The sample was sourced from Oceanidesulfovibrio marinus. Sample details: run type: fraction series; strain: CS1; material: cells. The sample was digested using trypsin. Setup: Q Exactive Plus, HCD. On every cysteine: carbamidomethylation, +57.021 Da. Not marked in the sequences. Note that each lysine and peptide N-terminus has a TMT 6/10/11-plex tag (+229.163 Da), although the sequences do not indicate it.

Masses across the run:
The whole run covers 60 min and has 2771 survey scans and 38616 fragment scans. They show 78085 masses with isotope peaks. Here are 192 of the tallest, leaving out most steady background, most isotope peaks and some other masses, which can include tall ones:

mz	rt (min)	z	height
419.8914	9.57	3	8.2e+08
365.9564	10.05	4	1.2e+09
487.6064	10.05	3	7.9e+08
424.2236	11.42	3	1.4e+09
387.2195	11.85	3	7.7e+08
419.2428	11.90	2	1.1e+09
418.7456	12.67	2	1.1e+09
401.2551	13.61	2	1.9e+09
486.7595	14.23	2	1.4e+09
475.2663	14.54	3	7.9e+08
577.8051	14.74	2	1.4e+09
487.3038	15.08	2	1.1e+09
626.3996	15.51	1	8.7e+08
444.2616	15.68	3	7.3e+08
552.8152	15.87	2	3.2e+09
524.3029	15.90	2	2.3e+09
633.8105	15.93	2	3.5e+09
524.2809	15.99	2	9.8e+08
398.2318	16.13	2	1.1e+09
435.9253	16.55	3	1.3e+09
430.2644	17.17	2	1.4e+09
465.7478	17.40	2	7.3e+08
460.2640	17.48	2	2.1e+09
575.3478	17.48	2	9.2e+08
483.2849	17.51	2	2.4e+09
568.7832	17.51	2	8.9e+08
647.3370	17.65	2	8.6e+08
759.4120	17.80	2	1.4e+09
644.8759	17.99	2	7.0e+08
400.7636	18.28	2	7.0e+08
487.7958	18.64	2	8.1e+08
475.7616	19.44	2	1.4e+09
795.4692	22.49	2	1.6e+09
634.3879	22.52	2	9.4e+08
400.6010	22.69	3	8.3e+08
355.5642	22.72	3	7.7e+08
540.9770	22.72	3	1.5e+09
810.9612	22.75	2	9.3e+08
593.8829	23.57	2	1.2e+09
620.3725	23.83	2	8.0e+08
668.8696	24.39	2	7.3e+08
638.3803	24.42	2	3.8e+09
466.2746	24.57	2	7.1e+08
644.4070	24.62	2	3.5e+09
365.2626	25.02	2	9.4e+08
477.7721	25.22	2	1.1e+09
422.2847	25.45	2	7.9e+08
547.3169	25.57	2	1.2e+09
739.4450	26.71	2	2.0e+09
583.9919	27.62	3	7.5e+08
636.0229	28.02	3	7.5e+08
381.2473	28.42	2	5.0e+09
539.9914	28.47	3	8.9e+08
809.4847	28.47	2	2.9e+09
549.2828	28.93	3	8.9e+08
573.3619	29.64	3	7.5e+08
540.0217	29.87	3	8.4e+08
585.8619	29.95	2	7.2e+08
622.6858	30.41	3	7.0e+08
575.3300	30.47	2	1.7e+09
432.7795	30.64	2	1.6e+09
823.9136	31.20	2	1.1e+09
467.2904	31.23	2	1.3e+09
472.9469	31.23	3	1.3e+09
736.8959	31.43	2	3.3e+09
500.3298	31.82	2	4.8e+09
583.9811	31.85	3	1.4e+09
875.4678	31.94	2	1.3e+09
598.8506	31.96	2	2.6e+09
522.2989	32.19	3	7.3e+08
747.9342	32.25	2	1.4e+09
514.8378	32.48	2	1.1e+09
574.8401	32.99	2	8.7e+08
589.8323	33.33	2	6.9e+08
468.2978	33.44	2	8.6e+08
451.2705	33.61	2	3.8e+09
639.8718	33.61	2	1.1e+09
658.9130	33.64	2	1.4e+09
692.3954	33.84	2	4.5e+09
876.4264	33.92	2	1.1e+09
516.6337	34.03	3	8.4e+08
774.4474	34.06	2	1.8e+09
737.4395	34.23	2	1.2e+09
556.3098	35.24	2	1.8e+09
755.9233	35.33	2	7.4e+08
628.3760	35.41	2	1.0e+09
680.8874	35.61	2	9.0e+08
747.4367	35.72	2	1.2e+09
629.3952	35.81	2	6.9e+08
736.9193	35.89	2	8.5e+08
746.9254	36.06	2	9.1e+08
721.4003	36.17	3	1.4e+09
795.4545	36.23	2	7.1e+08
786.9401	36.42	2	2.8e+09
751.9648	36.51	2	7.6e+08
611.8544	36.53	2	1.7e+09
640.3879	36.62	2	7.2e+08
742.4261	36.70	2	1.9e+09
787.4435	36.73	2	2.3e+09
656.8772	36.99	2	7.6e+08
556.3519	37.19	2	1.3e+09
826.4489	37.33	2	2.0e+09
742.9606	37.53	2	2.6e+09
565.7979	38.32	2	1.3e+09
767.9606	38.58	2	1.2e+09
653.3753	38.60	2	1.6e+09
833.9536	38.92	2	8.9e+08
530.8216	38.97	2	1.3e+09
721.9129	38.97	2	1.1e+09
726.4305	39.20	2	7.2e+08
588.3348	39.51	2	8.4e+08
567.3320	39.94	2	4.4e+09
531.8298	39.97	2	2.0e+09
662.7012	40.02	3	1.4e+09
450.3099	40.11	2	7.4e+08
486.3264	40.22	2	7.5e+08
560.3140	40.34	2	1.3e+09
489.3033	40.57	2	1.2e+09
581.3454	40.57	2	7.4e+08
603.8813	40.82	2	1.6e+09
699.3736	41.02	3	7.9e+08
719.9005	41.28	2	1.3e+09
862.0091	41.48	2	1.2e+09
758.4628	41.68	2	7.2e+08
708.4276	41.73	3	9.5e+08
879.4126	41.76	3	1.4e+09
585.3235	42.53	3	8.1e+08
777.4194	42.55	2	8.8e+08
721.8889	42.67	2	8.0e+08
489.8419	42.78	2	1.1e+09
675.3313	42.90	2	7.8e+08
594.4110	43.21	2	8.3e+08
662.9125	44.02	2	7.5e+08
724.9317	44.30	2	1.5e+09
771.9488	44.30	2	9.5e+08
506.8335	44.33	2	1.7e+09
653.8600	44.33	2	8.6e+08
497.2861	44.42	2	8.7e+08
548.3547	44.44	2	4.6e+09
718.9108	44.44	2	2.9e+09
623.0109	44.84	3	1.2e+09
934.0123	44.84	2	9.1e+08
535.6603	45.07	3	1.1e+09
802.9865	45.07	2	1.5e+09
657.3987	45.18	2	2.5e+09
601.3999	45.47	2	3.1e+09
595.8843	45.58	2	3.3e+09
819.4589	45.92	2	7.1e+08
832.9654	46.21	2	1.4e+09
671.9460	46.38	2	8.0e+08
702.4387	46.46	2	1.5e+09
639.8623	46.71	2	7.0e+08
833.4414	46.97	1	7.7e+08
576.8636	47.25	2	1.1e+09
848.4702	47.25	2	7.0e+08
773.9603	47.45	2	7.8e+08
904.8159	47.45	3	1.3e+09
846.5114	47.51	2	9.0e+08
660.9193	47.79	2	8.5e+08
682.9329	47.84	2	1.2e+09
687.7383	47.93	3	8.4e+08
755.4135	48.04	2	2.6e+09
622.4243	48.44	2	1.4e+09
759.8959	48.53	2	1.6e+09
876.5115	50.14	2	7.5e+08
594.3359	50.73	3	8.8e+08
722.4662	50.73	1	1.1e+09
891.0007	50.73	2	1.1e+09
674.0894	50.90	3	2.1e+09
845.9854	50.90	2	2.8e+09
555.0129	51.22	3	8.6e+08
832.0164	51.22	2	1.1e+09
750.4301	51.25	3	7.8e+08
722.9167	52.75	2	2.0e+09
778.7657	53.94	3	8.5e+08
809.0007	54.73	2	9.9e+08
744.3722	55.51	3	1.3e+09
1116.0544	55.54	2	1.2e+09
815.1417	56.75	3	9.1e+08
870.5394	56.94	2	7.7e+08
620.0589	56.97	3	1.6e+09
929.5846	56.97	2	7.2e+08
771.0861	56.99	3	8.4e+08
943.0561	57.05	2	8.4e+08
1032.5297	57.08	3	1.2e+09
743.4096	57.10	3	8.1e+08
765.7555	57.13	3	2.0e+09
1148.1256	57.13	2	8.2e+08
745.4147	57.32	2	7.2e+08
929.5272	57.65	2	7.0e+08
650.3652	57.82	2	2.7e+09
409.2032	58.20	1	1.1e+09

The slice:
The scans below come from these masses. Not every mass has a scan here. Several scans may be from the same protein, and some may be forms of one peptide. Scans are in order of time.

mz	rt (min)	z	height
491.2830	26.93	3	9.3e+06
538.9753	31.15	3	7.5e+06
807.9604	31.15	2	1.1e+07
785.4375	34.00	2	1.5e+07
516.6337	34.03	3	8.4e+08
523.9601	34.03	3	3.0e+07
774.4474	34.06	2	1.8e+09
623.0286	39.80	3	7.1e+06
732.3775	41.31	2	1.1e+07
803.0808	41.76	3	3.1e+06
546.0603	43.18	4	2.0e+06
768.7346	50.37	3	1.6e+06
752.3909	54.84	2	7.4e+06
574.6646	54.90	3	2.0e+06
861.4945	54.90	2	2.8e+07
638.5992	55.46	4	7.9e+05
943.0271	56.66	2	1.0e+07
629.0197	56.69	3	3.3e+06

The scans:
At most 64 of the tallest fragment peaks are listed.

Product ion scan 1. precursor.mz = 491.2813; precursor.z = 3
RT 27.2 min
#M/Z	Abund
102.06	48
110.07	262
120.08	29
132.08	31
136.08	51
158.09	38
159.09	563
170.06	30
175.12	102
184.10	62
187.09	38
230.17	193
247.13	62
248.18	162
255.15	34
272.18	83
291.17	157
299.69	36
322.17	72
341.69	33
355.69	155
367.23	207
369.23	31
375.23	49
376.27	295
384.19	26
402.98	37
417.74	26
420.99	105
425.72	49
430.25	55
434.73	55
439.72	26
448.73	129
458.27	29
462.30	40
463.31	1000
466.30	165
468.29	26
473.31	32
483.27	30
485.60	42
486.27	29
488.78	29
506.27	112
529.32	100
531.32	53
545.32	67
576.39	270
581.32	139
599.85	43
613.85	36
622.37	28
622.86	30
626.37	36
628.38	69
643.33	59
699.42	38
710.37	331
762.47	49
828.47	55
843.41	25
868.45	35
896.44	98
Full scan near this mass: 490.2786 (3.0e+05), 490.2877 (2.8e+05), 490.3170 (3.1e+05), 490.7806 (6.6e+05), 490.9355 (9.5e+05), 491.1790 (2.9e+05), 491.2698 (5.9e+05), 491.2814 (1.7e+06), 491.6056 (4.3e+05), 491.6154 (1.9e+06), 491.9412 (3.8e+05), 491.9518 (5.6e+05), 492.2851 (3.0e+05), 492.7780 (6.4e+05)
Fragment assignments:
- Imm-E, 102.06
- Imm-H, 110.07
- Imm-W, 159.09
- cleaved tag, 230.17
- b3++, 291.17
- b4++, 355.69
- b1, 367.23
- y1, 376.27
- b5-H2O++, 439.72
- b5++, 448.73
- y2, 463.31
- b2, 466.30
- p-NH3+++, 485.60
- y3, 576.39
- b3, 581.32
- b4, 710.37
- y4, 762.47
- a5, 868.45
- b5, 896.44
Candidate: HVDEWISK
Reliability: confident, 99%

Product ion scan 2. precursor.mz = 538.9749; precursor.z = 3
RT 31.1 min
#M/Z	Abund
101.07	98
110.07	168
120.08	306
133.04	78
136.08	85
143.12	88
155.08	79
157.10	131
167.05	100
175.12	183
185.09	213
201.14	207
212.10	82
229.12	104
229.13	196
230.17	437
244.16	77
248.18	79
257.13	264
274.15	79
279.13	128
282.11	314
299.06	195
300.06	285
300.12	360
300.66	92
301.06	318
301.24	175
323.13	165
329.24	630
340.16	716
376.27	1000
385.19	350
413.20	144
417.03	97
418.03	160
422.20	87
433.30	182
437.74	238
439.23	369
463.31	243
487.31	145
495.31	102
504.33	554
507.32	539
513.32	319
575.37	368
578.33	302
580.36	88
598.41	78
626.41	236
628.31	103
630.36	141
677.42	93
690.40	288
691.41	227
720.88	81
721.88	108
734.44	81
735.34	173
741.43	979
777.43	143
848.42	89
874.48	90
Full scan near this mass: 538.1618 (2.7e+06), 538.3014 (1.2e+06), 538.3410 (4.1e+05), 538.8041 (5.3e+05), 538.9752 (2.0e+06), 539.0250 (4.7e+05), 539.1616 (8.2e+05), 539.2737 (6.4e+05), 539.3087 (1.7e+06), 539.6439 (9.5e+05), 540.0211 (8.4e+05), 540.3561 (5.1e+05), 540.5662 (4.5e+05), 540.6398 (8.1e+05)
Fragment assignments:
- Imm-Q, 101.07
- cleaved tag, 230.17
- y2-NH3++, 244.16
- int. DPS-H2O, 282.11
- int. DPS, 300.12
- a1, 301.24
- b1, 329.24
- y1, 376.27
- int. PSID, 413.20
- y6++, 437.74
- y2-NH3, 487.31
- b3-H2O, 495.31
- y2, 504.33
- b3, 513.32
- y3, 575.37
- a4, 598.41
- b4, 626.41
- y4, 690.40
- b5, 741.43
- y5, 777.43
- y6, 874.48
Candidate: VPSIDPSDAQK
Reliability: confident, 99%

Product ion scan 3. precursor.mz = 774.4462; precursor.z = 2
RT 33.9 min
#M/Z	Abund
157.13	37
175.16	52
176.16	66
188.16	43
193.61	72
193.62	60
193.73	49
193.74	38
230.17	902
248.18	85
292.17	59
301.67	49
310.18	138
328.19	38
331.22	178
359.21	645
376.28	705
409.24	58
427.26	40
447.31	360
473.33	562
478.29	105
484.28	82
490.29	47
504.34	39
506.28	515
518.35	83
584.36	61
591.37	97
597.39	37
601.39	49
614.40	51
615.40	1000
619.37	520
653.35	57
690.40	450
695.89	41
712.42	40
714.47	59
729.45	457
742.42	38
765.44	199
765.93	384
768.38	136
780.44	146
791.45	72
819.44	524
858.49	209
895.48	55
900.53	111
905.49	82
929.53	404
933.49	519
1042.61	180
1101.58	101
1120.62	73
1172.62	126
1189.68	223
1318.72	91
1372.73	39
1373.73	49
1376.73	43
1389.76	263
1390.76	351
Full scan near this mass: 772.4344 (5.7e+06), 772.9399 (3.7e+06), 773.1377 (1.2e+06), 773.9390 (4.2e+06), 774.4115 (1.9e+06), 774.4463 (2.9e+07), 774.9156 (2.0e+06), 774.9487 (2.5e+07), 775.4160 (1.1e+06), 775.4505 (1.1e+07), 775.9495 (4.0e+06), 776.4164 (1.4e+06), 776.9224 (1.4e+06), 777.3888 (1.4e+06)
Fragment assignments:
- cleaved tag, 230.17
- a1, 331.22
- b1, 359.21
- y1, 376.28
- y2, 447.31
- a2, 478.29
- b2, 506.28
- y3, 518.35
- a3, 591.37
- y4-H2O, 597.39
- y4, 615.40
- b3, 619.37
- b4, 690.40
- y5-NH3, 712.42
- y5, 729.45
- p-H2O++, 765.44
- p-NH3++, 765.93
- a5, 791.45
- b5, 819.44
- y6, 858.49
- a6, 905.49
- y7, 929.53
- b6, 933.49
- y8, 1042.61
- b8, 1101.58
- b9, 1172.62
- y9, 1189.68
Candidate: EFLAENPAAK
Reliability: confident, 99%

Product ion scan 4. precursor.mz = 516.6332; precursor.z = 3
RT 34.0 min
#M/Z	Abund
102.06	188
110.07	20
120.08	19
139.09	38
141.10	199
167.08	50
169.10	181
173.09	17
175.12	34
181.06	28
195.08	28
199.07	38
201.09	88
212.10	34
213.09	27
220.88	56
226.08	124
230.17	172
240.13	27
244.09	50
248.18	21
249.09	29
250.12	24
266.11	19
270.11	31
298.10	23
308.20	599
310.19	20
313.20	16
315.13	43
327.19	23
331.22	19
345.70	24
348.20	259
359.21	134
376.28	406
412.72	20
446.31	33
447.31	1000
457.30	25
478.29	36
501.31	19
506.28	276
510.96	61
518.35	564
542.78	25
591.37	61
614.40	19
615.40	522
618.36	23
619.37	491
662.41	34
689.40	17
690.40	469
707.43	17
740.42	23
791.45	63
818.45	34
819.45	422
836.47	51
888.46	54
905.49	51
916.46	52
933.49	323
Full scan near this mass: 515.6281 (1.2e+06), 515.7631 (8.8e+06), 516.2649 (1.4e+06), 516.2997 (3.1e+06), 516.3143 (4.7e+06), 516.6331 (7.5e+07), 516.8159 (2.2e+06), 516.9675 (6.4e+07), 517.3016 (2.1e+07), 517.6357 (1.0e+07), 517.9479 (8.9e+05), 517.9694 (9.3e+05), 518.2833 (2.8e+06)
Same neutral mass as scan 3, in a different charge state and at about the same time. Shared peaks include scan 3's b3, b4, b5, b6, y1, y2, y3 and y4.
Fragment assignments:
- Imm-E, 102.06
- Imm-F, 120.08
- int. PA-CO, 141.10
- int. PA, 169.10
- int. AE-CO, 173.09
- int. AE, 201.09
- int. NP, 212.10
- int. EN-H2O, 226.08
- cleaved tag, 230.17
- int. PAA, 240.13
- int. EN, 244.09
- y4++, 308.20
- int. AEN, 315.13
- a1, 331.22
- b1, 359.21
- y1, 376.28
- y2, 447.31
- a2, 478.29
- b2, 506.28
- p-NH3+++, 510.96
- y3, 518.35
- a3, 591.37
- y4, 615.40
- b3, 619.37
- a4, 662.41
- b4, 690.40
- a5, 791.45
- b5, 819.45
- a6, 905.49
- b6-NH3, 916.46
- b6, 933.49
Candidate: EFLAENPAAK
Reliability: confident, 99%

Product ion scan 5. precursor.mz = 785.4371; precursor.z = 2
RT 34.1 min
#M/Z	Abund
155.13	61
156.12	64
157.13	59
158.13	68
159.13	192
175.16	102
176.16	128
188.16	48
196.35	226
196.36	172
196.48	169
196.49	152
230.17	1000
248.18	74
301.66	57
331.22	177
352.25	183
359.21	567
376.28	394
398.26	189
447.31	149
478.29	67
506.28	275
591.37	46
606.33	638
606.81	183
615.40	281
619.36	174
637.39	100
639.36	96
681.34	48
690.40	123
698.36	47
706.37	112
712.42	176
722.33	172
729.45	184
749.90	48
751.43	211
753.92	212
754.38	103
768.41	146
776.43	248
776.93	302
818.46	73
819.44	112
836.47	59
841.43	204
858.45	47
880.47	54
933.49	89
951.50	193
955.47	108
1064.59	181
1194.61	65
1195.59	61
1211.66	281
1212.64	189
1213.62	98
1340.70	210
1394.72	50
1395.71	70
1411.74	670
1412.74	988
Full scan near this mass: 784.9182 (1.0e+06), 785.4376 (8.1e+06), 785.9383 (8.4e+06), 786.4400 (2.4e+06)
Relative to scan 3, this peptide measures about 21.98 Da heavier. Recurring here: scan 3's b1, b2, b3, b4, y1, y2, y4 and y5. Shifted by that mass: that scan's b5 to 841.43, b6 to 955.47, y6 to 880.47, y7 to 951.50, y8 to 1064.59.
Fragment assignments:
- cleaved tag, 230.17
- a1, 331.22
- b1, 359.21
- y1, 376.28
- y2, 447.31
- a2, 478.29
- b2, 506.28
- a3, 591.37
- y9++, 606.33
- y4, 615.40
- b3, 619.36
- b4, 690.40
- y5-NH3, 712.42
- y5, 729.45
- p-H2O++, 776.43
- p-NH3++, 776.93
- b5, 841.43
- y6, 880.47
- y7-H2O, 933.49
- y7, 951.50
- b6, 955.47
- y8, 1064.59
- y9, 1211.66
Candidate: EFLAENPAAK and a sodium ion in place of a proton (+21.982 Da), position not fixed by the fragments
Reliability: fairly confident, 90%

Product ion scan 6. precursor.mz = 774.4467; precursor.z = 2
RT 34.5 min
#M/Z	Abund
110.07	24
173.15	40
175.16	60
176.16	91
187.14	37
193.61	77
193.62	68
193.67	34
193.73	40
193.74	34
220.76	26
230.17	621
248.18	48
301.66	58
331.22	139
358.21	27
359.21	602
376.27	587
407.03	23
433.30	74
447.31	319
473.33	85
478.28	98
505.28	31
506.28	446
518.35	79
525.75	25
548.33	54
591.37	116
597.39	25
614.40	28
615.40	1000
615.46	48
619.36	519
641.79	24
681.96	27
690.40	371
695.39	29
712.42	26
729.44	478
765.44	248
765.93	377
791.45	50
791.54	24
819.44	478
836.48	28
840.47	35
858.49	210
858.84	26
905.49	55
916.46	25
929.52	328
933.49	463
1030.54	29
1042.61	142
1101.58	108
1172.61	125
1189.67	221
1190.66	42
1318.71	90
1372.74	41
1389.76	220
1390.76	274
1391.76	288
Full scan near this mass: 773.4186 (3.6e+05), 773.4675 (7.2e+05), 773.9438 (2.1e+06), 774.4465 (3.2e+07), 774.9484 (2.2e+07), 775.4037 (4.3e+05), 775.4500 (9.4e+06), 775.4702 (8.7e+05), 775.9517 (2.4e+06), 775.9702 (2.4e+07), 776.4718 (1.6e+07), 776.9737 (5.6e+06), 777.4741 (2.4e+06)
The same precursor as scan 3. Shared peaks include that scan's y2, y3, y4, y5, y6, y7, y8 and y9.
Fragment assignments:
- cleaved tag, 230.17
- a1, 331.22
- b1, 359.21
- y1, 376.27
- y2, 447.31
- a2, 478.28
- b2, 506.28
- y3, 518.35
- a3, 591.37
- y4-H2O, 597.39
- y4, 615.40
- b3, 619.36
- b4, 690.40
- y5-NH3, 712.42
- y5, 729.44
- p-H2O++, 765.44
- p-NH3++, 765.93
- a5, 791.45
- b5, 819.44
- y6-H2O, 840.47
- y6, 858.49
- a6, 905.49
- b6-NH3, 916.46
- y7, 929.52
- b6, 933.49
- b7, 1030.54
- y8, 1042.61
- b8, 1101.58
- b9, 1172.61
- y9, 1189.67
Candidate: EFLAENPAAK
Reliability: confident, 99%

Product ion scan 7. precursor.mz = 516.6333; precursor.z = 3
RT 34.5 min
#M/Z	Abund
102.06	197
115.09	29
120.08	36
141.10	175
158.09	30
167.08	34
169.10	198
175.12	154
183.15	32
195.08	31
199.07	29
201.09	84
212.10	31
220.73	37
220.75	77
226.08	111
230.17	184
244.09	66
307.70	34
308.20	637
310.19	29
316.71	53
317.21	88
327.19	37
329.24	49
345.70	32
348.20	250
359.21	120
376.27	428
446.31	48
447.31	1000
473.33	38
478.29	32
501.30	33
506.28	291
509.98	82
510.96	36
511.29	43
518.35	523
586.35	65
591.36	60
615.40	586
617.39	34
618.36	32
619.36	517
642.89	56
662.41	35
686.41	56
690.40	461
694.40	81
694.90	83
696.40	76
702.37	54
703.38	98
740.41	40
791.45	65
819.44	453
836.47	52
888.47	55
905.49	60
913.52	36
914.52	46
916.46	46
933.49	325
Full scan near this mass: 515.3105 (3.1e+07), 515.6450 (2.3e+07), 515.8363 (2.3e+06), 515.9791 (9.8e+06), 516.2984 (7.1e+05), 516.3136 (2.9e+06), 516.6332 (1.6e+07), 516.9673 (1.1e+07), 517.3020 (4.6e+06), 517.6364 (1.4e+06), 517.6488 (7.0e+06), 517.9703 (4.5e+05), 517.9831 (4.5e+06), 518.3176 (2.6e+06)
Same neutral mass as scan 3, at another charge. The peaks in common include scan 3's b3, b4, b5, b6, y1, y2, y3 and y4.
Fragment assignments:
- Imm-E, 102.06
- Imm-F, 120.08
- int. PA-CO, 141.10
- int. PA, 169.10
- int. AE, 201.09
- int. NP, 212.10
- int. EN-H2O, 226.08
- cleaved tag, 230.17
- int. EN, 244.09
- y4++, 308.20
- b1, 359.21
- y1, 376.27
- y2, 447.31
- a2, 478.29
- b2, 506.28
- p-NH3+++, 510.96
- p-NH3+++ isotope, 511.29
- y3, 518.35
- a3, 591.36
- y4, 615.40
- b3, 619.36
- a4, 662.41
- b4, 690.40
- a5, 791.45
- b5, 819.44
- a6, 905.49
- b6-NH3, 916.46
- b6, 933.49
Candidate: EFLAENPAAK
Reliability: confident, 99%

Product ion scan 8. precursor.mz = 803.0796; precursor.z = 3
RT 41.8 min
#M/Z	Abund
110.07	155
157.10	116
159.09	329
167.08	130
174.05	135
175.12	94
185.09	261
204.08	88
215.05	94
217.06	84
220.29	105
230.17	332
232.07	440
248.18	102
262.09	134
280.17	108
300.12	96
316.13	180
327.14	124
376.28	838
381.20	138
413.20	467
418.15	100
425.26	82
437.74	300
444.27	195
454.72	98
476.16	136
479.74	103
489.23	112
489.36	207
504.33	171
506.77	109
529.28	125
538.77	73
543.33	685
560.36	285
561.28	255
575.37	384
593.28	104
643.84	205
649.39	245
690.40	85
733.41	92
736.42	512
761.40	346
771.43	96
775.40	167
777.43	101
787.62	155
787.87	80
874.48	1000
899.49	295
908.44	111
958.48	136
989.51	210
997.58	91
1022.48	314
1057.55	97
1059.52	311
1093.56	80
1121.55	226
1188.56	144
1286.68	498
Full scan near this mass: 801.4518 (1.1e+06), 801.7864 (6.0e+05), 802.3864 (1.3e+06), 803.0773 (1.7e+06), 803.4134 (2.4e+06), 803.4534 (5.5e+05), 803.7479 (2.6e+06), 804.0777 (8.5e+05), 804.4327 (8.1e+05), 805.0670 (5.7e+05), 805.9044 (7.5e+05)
Relative to scan 2, this peptide measures about 792.31 Da heavier. Recurring here: that scan's y1, y2, y3, y4, y5, y6 and y6++. Shifted by that mass: that scan's b1 to 1121.55 (b7 here).
Fragment assignments:
- int. PS-CO, 157.10
- Imm-W, 159.09
- int. PS-H2O, 167.08
- int. PS, 185.09
- cleaved tag, 230.17
- int. M(+15.99)N, 262.09
- int. DPS, 300.12
- y1, 376.28
- int. PSID, 413.20
- y6++, 437.74
- b2, 444.27
- y2, 504.33
- b3, 543.33
- y3, 575.37
- y10++, 643.84
- y4, 690.40
- a4, 733.41
- b4, 761.40
- y5, 777.43
- y6, 874.48
- b5, 908.44
- b6-CH4SO, 958.48
- y7, 989.51
- b6, 1022.48
- b7-CH4SO, 1057.55
- a7, 1093.56
- b7, 1121.55
- y10, 1286.68
Candidate: DVVW(+31.99)M(+15.99)NVPSIDPSDAQK
Reliability: fairly confident, 90%

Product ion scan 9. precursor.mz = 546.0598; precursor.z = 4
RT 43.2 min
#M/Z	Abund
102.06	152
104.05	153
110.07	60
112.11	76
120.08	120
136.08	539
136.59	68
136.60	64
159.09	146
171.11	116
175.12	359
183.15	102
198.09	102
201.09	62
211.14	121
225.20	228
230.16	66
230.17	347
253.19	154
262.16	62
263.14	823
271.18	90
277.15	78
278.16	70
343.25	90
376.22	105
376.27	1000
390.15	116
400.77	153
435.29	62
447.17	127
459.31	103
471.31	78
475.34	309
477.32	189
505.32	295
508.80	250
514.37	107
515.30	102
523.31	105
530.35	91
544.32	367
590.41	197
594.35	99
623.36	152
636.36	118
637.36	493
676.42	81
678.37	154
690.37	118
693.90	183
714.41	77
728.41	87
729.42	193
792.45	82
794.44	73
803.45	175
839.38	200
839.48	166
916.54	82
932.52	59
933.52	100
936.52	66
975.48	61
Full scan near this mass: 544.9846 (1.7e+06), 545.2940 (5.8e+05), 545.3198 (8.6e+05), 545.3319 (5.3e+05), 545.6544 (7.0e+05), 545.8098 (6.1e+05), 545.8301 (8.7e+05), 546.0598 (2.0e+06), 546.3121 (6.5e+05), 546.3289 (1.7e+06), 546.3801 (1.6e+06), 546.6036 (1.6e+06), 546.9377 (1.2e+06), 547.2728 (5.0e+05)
Fragment assignments:
- Imm-E, 102.06
- Imm-M, 104.05
- Imm-W, 159.09
- y2-CH4SO++, 230.16
- cleaved tag, 230.17
- y2++, 262.16
- y1, 376.27
- y2-CH4SO, 459.31
- b4++, 508.80
- y2, 523.31
- y3-CH4SO, 530.35
- b5++, 544.32
- y3, 594.35
- b6++, 637.36
- b7++, 693.90
- b8++, 729.42
Candidate: KQWDAWIAEAM(+15.99)K selected as M+1
Reliability: confident, 99%

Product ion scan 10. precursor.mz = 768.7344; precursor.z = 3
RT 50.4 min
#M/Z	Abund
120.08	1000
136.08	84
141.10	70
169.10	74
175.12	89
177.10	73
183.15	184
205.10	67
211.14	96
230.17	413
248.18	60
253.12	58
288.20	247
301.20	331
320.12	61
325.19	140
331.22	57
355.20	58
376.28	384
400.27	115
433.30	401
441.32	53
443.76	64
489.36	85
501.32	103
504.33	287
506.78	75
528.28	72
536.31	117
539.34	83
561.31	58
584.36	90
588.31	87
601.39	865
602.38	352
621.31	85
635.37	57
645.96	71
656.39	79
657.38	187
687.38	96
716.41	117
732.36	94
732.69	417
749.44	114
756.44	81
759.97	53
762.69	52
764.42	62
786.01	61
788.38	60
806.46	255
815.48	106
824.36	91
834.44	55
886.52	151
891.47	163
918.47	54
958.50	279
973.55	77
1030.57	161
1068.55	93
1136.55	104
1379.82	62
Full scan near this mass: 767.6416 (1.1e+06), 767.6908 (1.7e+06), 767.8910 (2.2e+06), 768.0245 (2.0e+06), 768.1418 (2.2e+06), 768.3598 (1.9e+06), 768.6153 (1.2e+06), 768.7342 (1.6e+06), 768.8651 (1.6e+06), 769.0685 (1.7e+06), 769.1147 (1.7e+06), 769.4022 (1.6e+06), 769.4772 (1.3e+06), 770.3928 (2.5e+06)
Fragment assignments:
- Imm-F, 120.08
- y1, 175.12
- cleaved tag, 230.17
- y2, 288.20
- int. PIN, 325.19
- b2, 400.27
- a3, 501.32
- y5, 588.31
- b5, 657.38
- y6, 687.38
- b6, 756.44
- y7, 834.44
- y8, 891.47
- b8, 958.50
- y10, 1136.55
Candidate: GIEGAVSDPINMGFVANDIR
Reliability: confident, 99%

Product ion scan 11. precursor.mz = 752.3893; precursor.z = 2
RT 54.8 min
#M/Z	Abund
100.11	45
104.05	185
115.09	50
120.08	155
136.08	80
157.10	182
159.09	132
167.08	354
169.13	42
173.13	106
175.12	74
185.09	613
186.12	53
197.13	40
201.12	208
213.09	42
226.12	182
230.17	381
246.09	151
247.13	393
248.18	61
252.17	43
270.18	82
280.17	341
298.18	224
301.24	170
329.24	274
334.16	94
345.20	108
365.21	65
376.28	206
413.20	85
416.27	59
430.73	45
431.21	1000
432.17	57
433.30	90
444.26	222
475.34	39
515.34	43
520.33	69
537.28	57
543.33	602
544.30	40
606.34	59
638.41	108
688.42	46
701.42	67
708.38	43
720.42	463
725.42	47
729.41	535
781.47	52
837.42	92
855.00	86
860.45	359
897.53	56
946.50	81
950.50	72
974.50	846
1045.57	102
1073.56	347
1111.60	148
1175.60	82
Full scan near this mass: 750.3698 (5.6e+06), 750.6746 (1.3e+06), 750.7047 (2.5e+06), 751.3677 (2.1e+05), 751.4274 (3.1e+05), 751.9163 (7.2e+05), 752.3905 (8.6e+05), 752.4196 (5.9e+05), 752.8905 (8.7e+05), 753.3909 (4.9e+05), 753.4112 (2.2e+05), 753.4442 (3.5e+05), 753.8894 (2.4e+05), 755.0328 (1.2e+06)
Fragment assignments:
- Imm-M, 104.05
- int. PS-CO, 157.10
- Imm-W, 159.09
- int. PS-H2O, 167.08
- int. VP-CO, 169.13
- int. SI-CO, 173.13
- int. PS, 185.09
- int. VP, 197.13
- int. SI, 201.12
- cleaved tag, 230.17
- int. MN, 246.09
- y2, 247.13
- int. PSI-H2O, 280.17
- int. PSI, 298.18
- y3, 334.16
- b1, 345.20
- y4-H2O, 413.20
- a2, 416.27
- y4, 431.21
- int. WMN, 432.17
- b2, 444.26
- a3, 515.34
- b3, 543.33
- a4, 701.42
- b4, 729.41
- b5, 860.45
- a6, 946.50
- b6, 974.50
- a7, 1045.57
- b7, 1073.56
Candidate: DVVWMNVPSID
Reliability: confident, 99%

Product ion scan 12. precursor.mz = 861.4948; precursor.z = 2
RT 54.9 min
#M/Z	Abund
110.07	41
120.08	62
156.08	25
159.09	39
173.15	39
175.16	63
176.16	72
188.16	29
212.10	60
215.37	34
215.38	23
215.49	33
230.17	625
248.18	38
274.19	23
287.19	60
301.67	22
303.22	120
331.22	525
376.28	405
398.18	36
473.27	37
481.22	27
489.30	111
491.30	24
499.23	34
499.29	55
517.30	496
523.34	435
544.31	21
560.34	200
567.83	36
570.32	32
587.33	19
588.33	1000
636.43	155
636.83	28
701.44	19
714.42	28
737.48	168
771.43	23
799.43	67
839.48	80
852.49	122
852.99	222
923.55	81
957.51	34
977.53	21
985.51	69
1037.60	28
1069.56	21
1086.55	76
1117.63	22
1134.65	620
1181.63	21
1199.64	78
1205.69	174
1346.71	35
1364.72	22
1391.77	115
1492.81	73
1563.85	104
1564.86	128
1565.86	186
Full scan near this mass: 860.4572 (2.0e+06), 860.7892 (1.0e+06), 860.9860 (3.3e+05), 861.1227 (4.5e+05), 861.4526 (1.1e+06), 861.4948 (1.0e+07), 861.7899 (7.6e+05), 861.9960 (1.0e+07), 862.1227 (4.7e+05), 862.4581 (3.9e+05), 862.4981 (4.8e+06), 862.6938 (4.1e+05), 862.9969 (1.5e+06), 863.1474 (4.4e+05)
Fragment assignments:
- Imm-F, 120.08
- Imm-W, 159.09
- int. PN, 212.10
- cleaved tag, 230.17
- a1, 303.22
- b1, 331.22
- y1, 376.28
- int. PNW, 398.18
- a2, 489.30
- int. PNWT, 499.23
- b2-H2O, 499.29
- b2, 517.30
- y2, 523.34
- a3, 560.34
- y7++, 567.83
- b3-H2O, 570.32
- b3, 588.33
- y3, 636.43
- y4, 737.48
- b5, 799.43
- p-H2O++, 852.49
- p-NH3++, 852.99
- y5, 923.55
- a6, 957.51
- b6, 985.51
- y6, 1037.60
- b7, 1086.55
- y7, 1134.65
- b8-H2O, 1181.63
- b8, 1199.64
- y8, 1205.69
- b9, 1346.71
- y9, 1391.77
Candidate: TWAPNWTIFK
Reliability: confident, 99%

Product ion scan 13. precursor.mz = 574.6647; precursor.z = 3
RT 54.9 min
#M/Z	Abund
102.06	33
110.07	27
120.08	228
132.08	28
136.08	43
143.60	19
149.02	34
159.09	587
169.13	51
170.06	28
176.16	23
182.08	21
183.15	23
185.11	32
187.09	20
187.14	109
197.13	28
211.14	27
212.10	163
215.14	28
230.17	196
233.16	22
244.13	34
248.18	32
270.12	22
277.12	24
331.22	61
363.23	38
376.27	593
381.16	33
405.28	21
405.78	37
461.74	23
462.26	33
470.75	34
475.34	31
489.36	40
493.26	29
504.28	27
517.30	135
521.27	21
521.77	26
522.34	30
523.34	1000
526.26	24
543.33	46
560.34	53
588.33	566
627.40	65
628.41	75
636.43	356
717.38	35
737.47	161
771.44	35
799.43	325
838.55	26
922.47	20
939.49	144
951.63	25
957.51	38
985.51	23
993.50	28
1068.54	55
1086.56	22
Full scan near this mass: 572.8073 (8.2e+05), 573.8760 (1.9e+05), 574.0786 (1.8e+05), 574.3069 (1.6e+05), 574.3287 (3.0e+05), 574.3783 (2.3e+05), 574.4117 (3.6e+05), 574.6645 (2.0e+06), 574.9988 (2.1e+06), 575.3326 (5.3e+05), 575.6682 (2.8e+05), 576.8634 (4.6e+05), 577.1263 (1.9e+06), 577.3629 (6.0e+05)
Same neutral mass as scan 12, in a different charge state and at about the same time. The peaks in common include scan 12's b3, b5, b6, b7, y1, y2, y3 and y4.
Fragment assignments:
- Imm-F, 120.08
- Imm-W, 159.09
- int. TI-CO, 187.14
- int. TI-H2O, 197.13
- int. PN, 212.10
- int. TI, 215.14
- cleaved tag, 230.17
- b1, 331.22
- y1, 376.27
- b2, 517.30
- y2, 523.34
- a3, 560.34
- b3, 588.33
- y3, 636.43
- y4, 737.47
- a5, 771.44
- b5, 799.43
- a6, 957.51
- b6, 985.51
- b7-H2O, 1068.54
- b7, 1086.56
Candidate: TWAPNWTIFK
Reliability: confident, 99%

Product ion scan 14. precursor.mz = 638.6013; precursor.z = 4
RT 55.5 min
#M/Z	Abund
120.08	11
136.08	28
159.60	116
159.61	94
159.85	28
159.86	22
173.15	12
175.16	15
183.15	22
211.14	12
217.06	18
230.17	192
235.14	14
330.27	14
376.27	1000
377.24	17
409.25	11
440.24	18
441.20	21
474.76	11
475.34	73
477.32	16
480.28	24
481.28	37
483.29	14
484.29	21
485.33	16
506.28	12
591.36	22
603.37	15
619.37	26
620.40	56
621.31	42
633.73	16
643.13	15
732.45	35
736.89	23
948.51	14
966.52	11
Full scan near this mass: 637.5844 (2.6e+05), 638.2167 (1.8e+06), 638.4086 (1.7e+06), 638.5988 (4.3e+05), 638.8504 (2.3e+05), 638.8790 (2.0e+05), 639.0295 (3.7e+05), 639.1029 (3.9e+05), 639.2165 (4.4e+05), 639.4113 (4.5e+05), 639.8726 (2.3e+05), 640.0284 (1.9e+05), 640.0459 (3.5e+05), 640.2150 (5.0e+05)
Fragment assignments:
- Imm-F, 120.08
- int. IP-CO, 183.15
- int. IP, 211.14
- cleaved tag, 230.17
- y1, 376.27
- int. PLN(+0.98)D, 441.20
- y2, 477.32
- y3, 591.36
- b3, 619.37
- b4, 732.45
- y11++, 736.89
- b6-H2O, 948.51
- b6, 966.52
Candidate: LFEIM(+15.99)SIPLN(+0.98)DIAEQNTK
Reliability: tentative, 60%
Also possible: LFEIM(+15.99)SIPLNDIAEQ(+0.98)NTK - doubtful, 10%
Positional isomers that this scan does not fully resolve.

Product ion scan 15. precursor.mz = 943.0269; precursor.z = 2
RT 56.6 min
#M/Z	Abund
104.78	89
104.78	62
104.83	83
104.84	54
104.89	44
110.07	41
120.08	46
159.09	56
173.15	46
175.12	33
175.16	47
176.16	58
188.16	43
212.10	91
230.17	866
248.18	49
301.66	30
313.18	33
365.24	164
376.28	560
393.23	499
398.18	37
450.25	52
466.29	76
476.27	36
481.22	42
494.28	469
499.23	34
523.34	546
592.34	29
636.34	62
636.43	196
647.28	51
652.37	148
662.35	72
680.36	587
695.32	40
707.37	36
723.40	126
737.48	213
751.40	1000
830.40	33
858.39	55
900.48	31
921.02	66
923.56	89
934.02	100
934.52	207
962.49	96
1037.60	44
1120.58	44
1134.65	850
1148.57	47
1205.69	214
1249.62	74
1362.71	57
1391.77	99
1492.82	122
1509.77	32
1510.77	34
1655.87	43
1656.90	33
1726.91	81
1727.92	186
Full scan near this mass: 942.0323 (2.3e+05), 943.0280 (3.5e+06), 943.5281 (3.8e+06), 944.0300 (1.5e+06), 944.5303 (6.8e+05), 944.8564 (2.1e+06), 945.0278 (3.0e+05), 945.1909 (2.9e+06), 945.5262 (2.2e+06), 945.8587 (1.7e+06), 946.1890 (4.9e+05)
Relative to scan 12, this peptide measures about 163.06 Da heavier. The peaks in common include that scan's y2, y3, y4, y5, y6, y7, y8 and y9. Moved by the same mass: scan 12's b1 to 494.28 (b2 here), b2 to 680.36 (b3 here), b3 to 751.40 (b4 here), b5 to 962.49 (b6 here), b6 to 1148.57 (b7 here).
Fragment assignments:
- Imm-F, 120.08
- Imm-W, 159.09
- int. PN, 212.10
- cleaved tag, 230.17
- a1, 365.24
- y1, 376.28
- b1, 393.23
- int. PNW, 398.18
- a2, 466.29
- b2-H2O, 476.27
- b2, 494.28
- int. PNWT, 499.23
- y2, 523.34
- y3, 636.43
- a3, 652.37
- b3-H2O, 662.35
- b3, 680.36
- a4, 723.40
- y4, 737.48
- b4, 751.40
- y5, 923.56
- p-H2O++, 934.02
- p-NH3++, 934.52
- b6, 962.49
- y6, 1037.60
- a7, 1120.58
- y7, 1134.65
- b7, 1148.57
- y8, 1205.69
- b8, 1249.62
- b9, 1362.71
- y9, 1391.77
- y10, 1492.82
- b10, 1509.77
- b10 isotope, 1510.77
Candidate: YTWAPNWTIFK
Reliability: confident, 99%

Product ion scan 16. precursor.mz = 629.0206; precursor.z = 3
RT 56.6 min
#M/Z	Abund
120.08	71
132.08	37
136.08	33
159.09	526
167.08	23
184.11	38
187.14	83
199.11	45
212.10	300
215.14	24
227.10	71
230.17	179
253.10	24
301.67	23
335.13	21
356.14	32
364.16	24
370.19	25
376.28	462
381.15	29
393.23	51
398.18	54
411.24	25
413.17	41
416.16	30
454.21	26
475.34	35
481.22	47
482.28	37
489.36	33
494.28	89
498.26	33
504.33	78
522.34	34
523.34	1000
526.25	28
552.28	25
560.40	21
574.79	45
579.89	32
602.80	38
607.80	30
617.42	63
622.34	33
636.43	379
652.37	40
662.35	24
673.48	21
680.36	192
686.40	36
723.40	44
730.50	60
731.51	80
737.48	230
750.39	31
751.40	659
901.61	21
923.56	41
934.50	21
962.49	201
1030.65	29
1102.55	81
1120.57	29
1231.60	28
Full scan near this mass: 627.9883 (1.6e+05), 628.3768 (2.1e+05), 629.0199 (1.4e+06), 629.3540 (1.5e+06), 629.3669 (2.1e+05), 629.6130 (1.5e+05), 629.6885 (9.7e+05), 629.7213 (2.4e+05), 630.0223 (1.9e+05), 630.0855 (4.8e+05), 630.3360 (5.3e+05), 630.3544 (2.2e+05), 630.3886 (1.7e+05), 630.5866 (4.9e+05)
The same neutral mass as scan 15, at another charge and at about the same time. Shared peaks include scan 15's b3, b4, b6, y1, y2, y3, y4 and y5.
Fragment assignments:
- Imm-F, 120.08
- Imm-Y, 136.08
- Imm-W, 159.09
- int. PN-CO, 184.11
- int. TI-CO, 187.14
- int. PN, 212.10
- int. TI, 215.14
- cleaved tag, 230.17
- y1, 376.28
- b1, 393.23
- int. PNW, 398.18
- b2, 494.28
- y2, 523.34
- y3, 636.43
- a3, 652.37
- b3-H2O, 662.35
- b3, 680.36
- a4, 723.40
- y4, 737.48
- b4, 751.40
- y5, 923.56
- a6, 934.50
- b6, 962.49
- b8-H2O, 1231.60
Candidate: YTWAPNWTIFK
Reliability: confident, 99%

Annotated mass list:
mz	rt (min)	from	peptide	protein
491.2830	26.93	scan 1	HVDEWISK	proX
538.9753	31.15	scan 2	VPSIDPSDAQK	proX
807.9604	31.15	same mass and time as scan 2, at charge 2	VPSIDPSDAQK	proX
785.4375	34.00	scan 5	EFLAENPAAK with a sodium ion in place of a proton (+21.982 Da); the site is not settled	proX
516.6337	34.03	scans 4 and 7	EFLAENPAAK	proX
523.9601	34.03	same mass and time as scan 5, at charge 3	EFLAENPAAK with a sodium ion in place of a proton (+21.982 Da) (unlocalised)	proX
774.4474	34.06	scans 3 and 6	EFLAENPAAK	proX
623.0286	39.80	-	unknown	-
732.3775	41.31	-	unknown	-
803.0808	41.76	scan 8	DVVW(+31.99)M(+15.99)NVPSIDPSDAQK	proX
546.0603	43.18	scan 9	KQWDAWIAEAM(+15.99)K selected as M+1	proX
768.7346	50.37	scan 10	GIEGAVSDPINMGFVANDIR	proX
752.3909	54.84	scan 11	DVVWMNVPSID	proX
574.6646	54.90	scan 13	TWAPNWTIFK	proX
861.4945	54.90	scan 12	TWAPNWTIFK	proX
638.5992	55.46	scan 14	LFEIM(+15.99)SIPLN(+0.98)DIAEQNTK (uncertain)	proX, if the peptide is right
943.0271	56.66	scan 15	YTWAPNWTIFK	proX
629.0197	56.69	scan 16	YTWAPNWTIFK	proX

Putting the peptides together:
- Scans 1, 2, 3, 4, 5, 6, 7, 8, 9, 10, 11, 12, 13, 15 and 16: 9 peptides of Glycine betaine/L-proline ABC transporter substrate-binding protein ProX (proX, A0A6P1ZF96). These scans cover residues 210-220, 226-242, 252-271, 277-286, 319-326 and 329-340 of its 343 residues. Scan 14 may belong here too.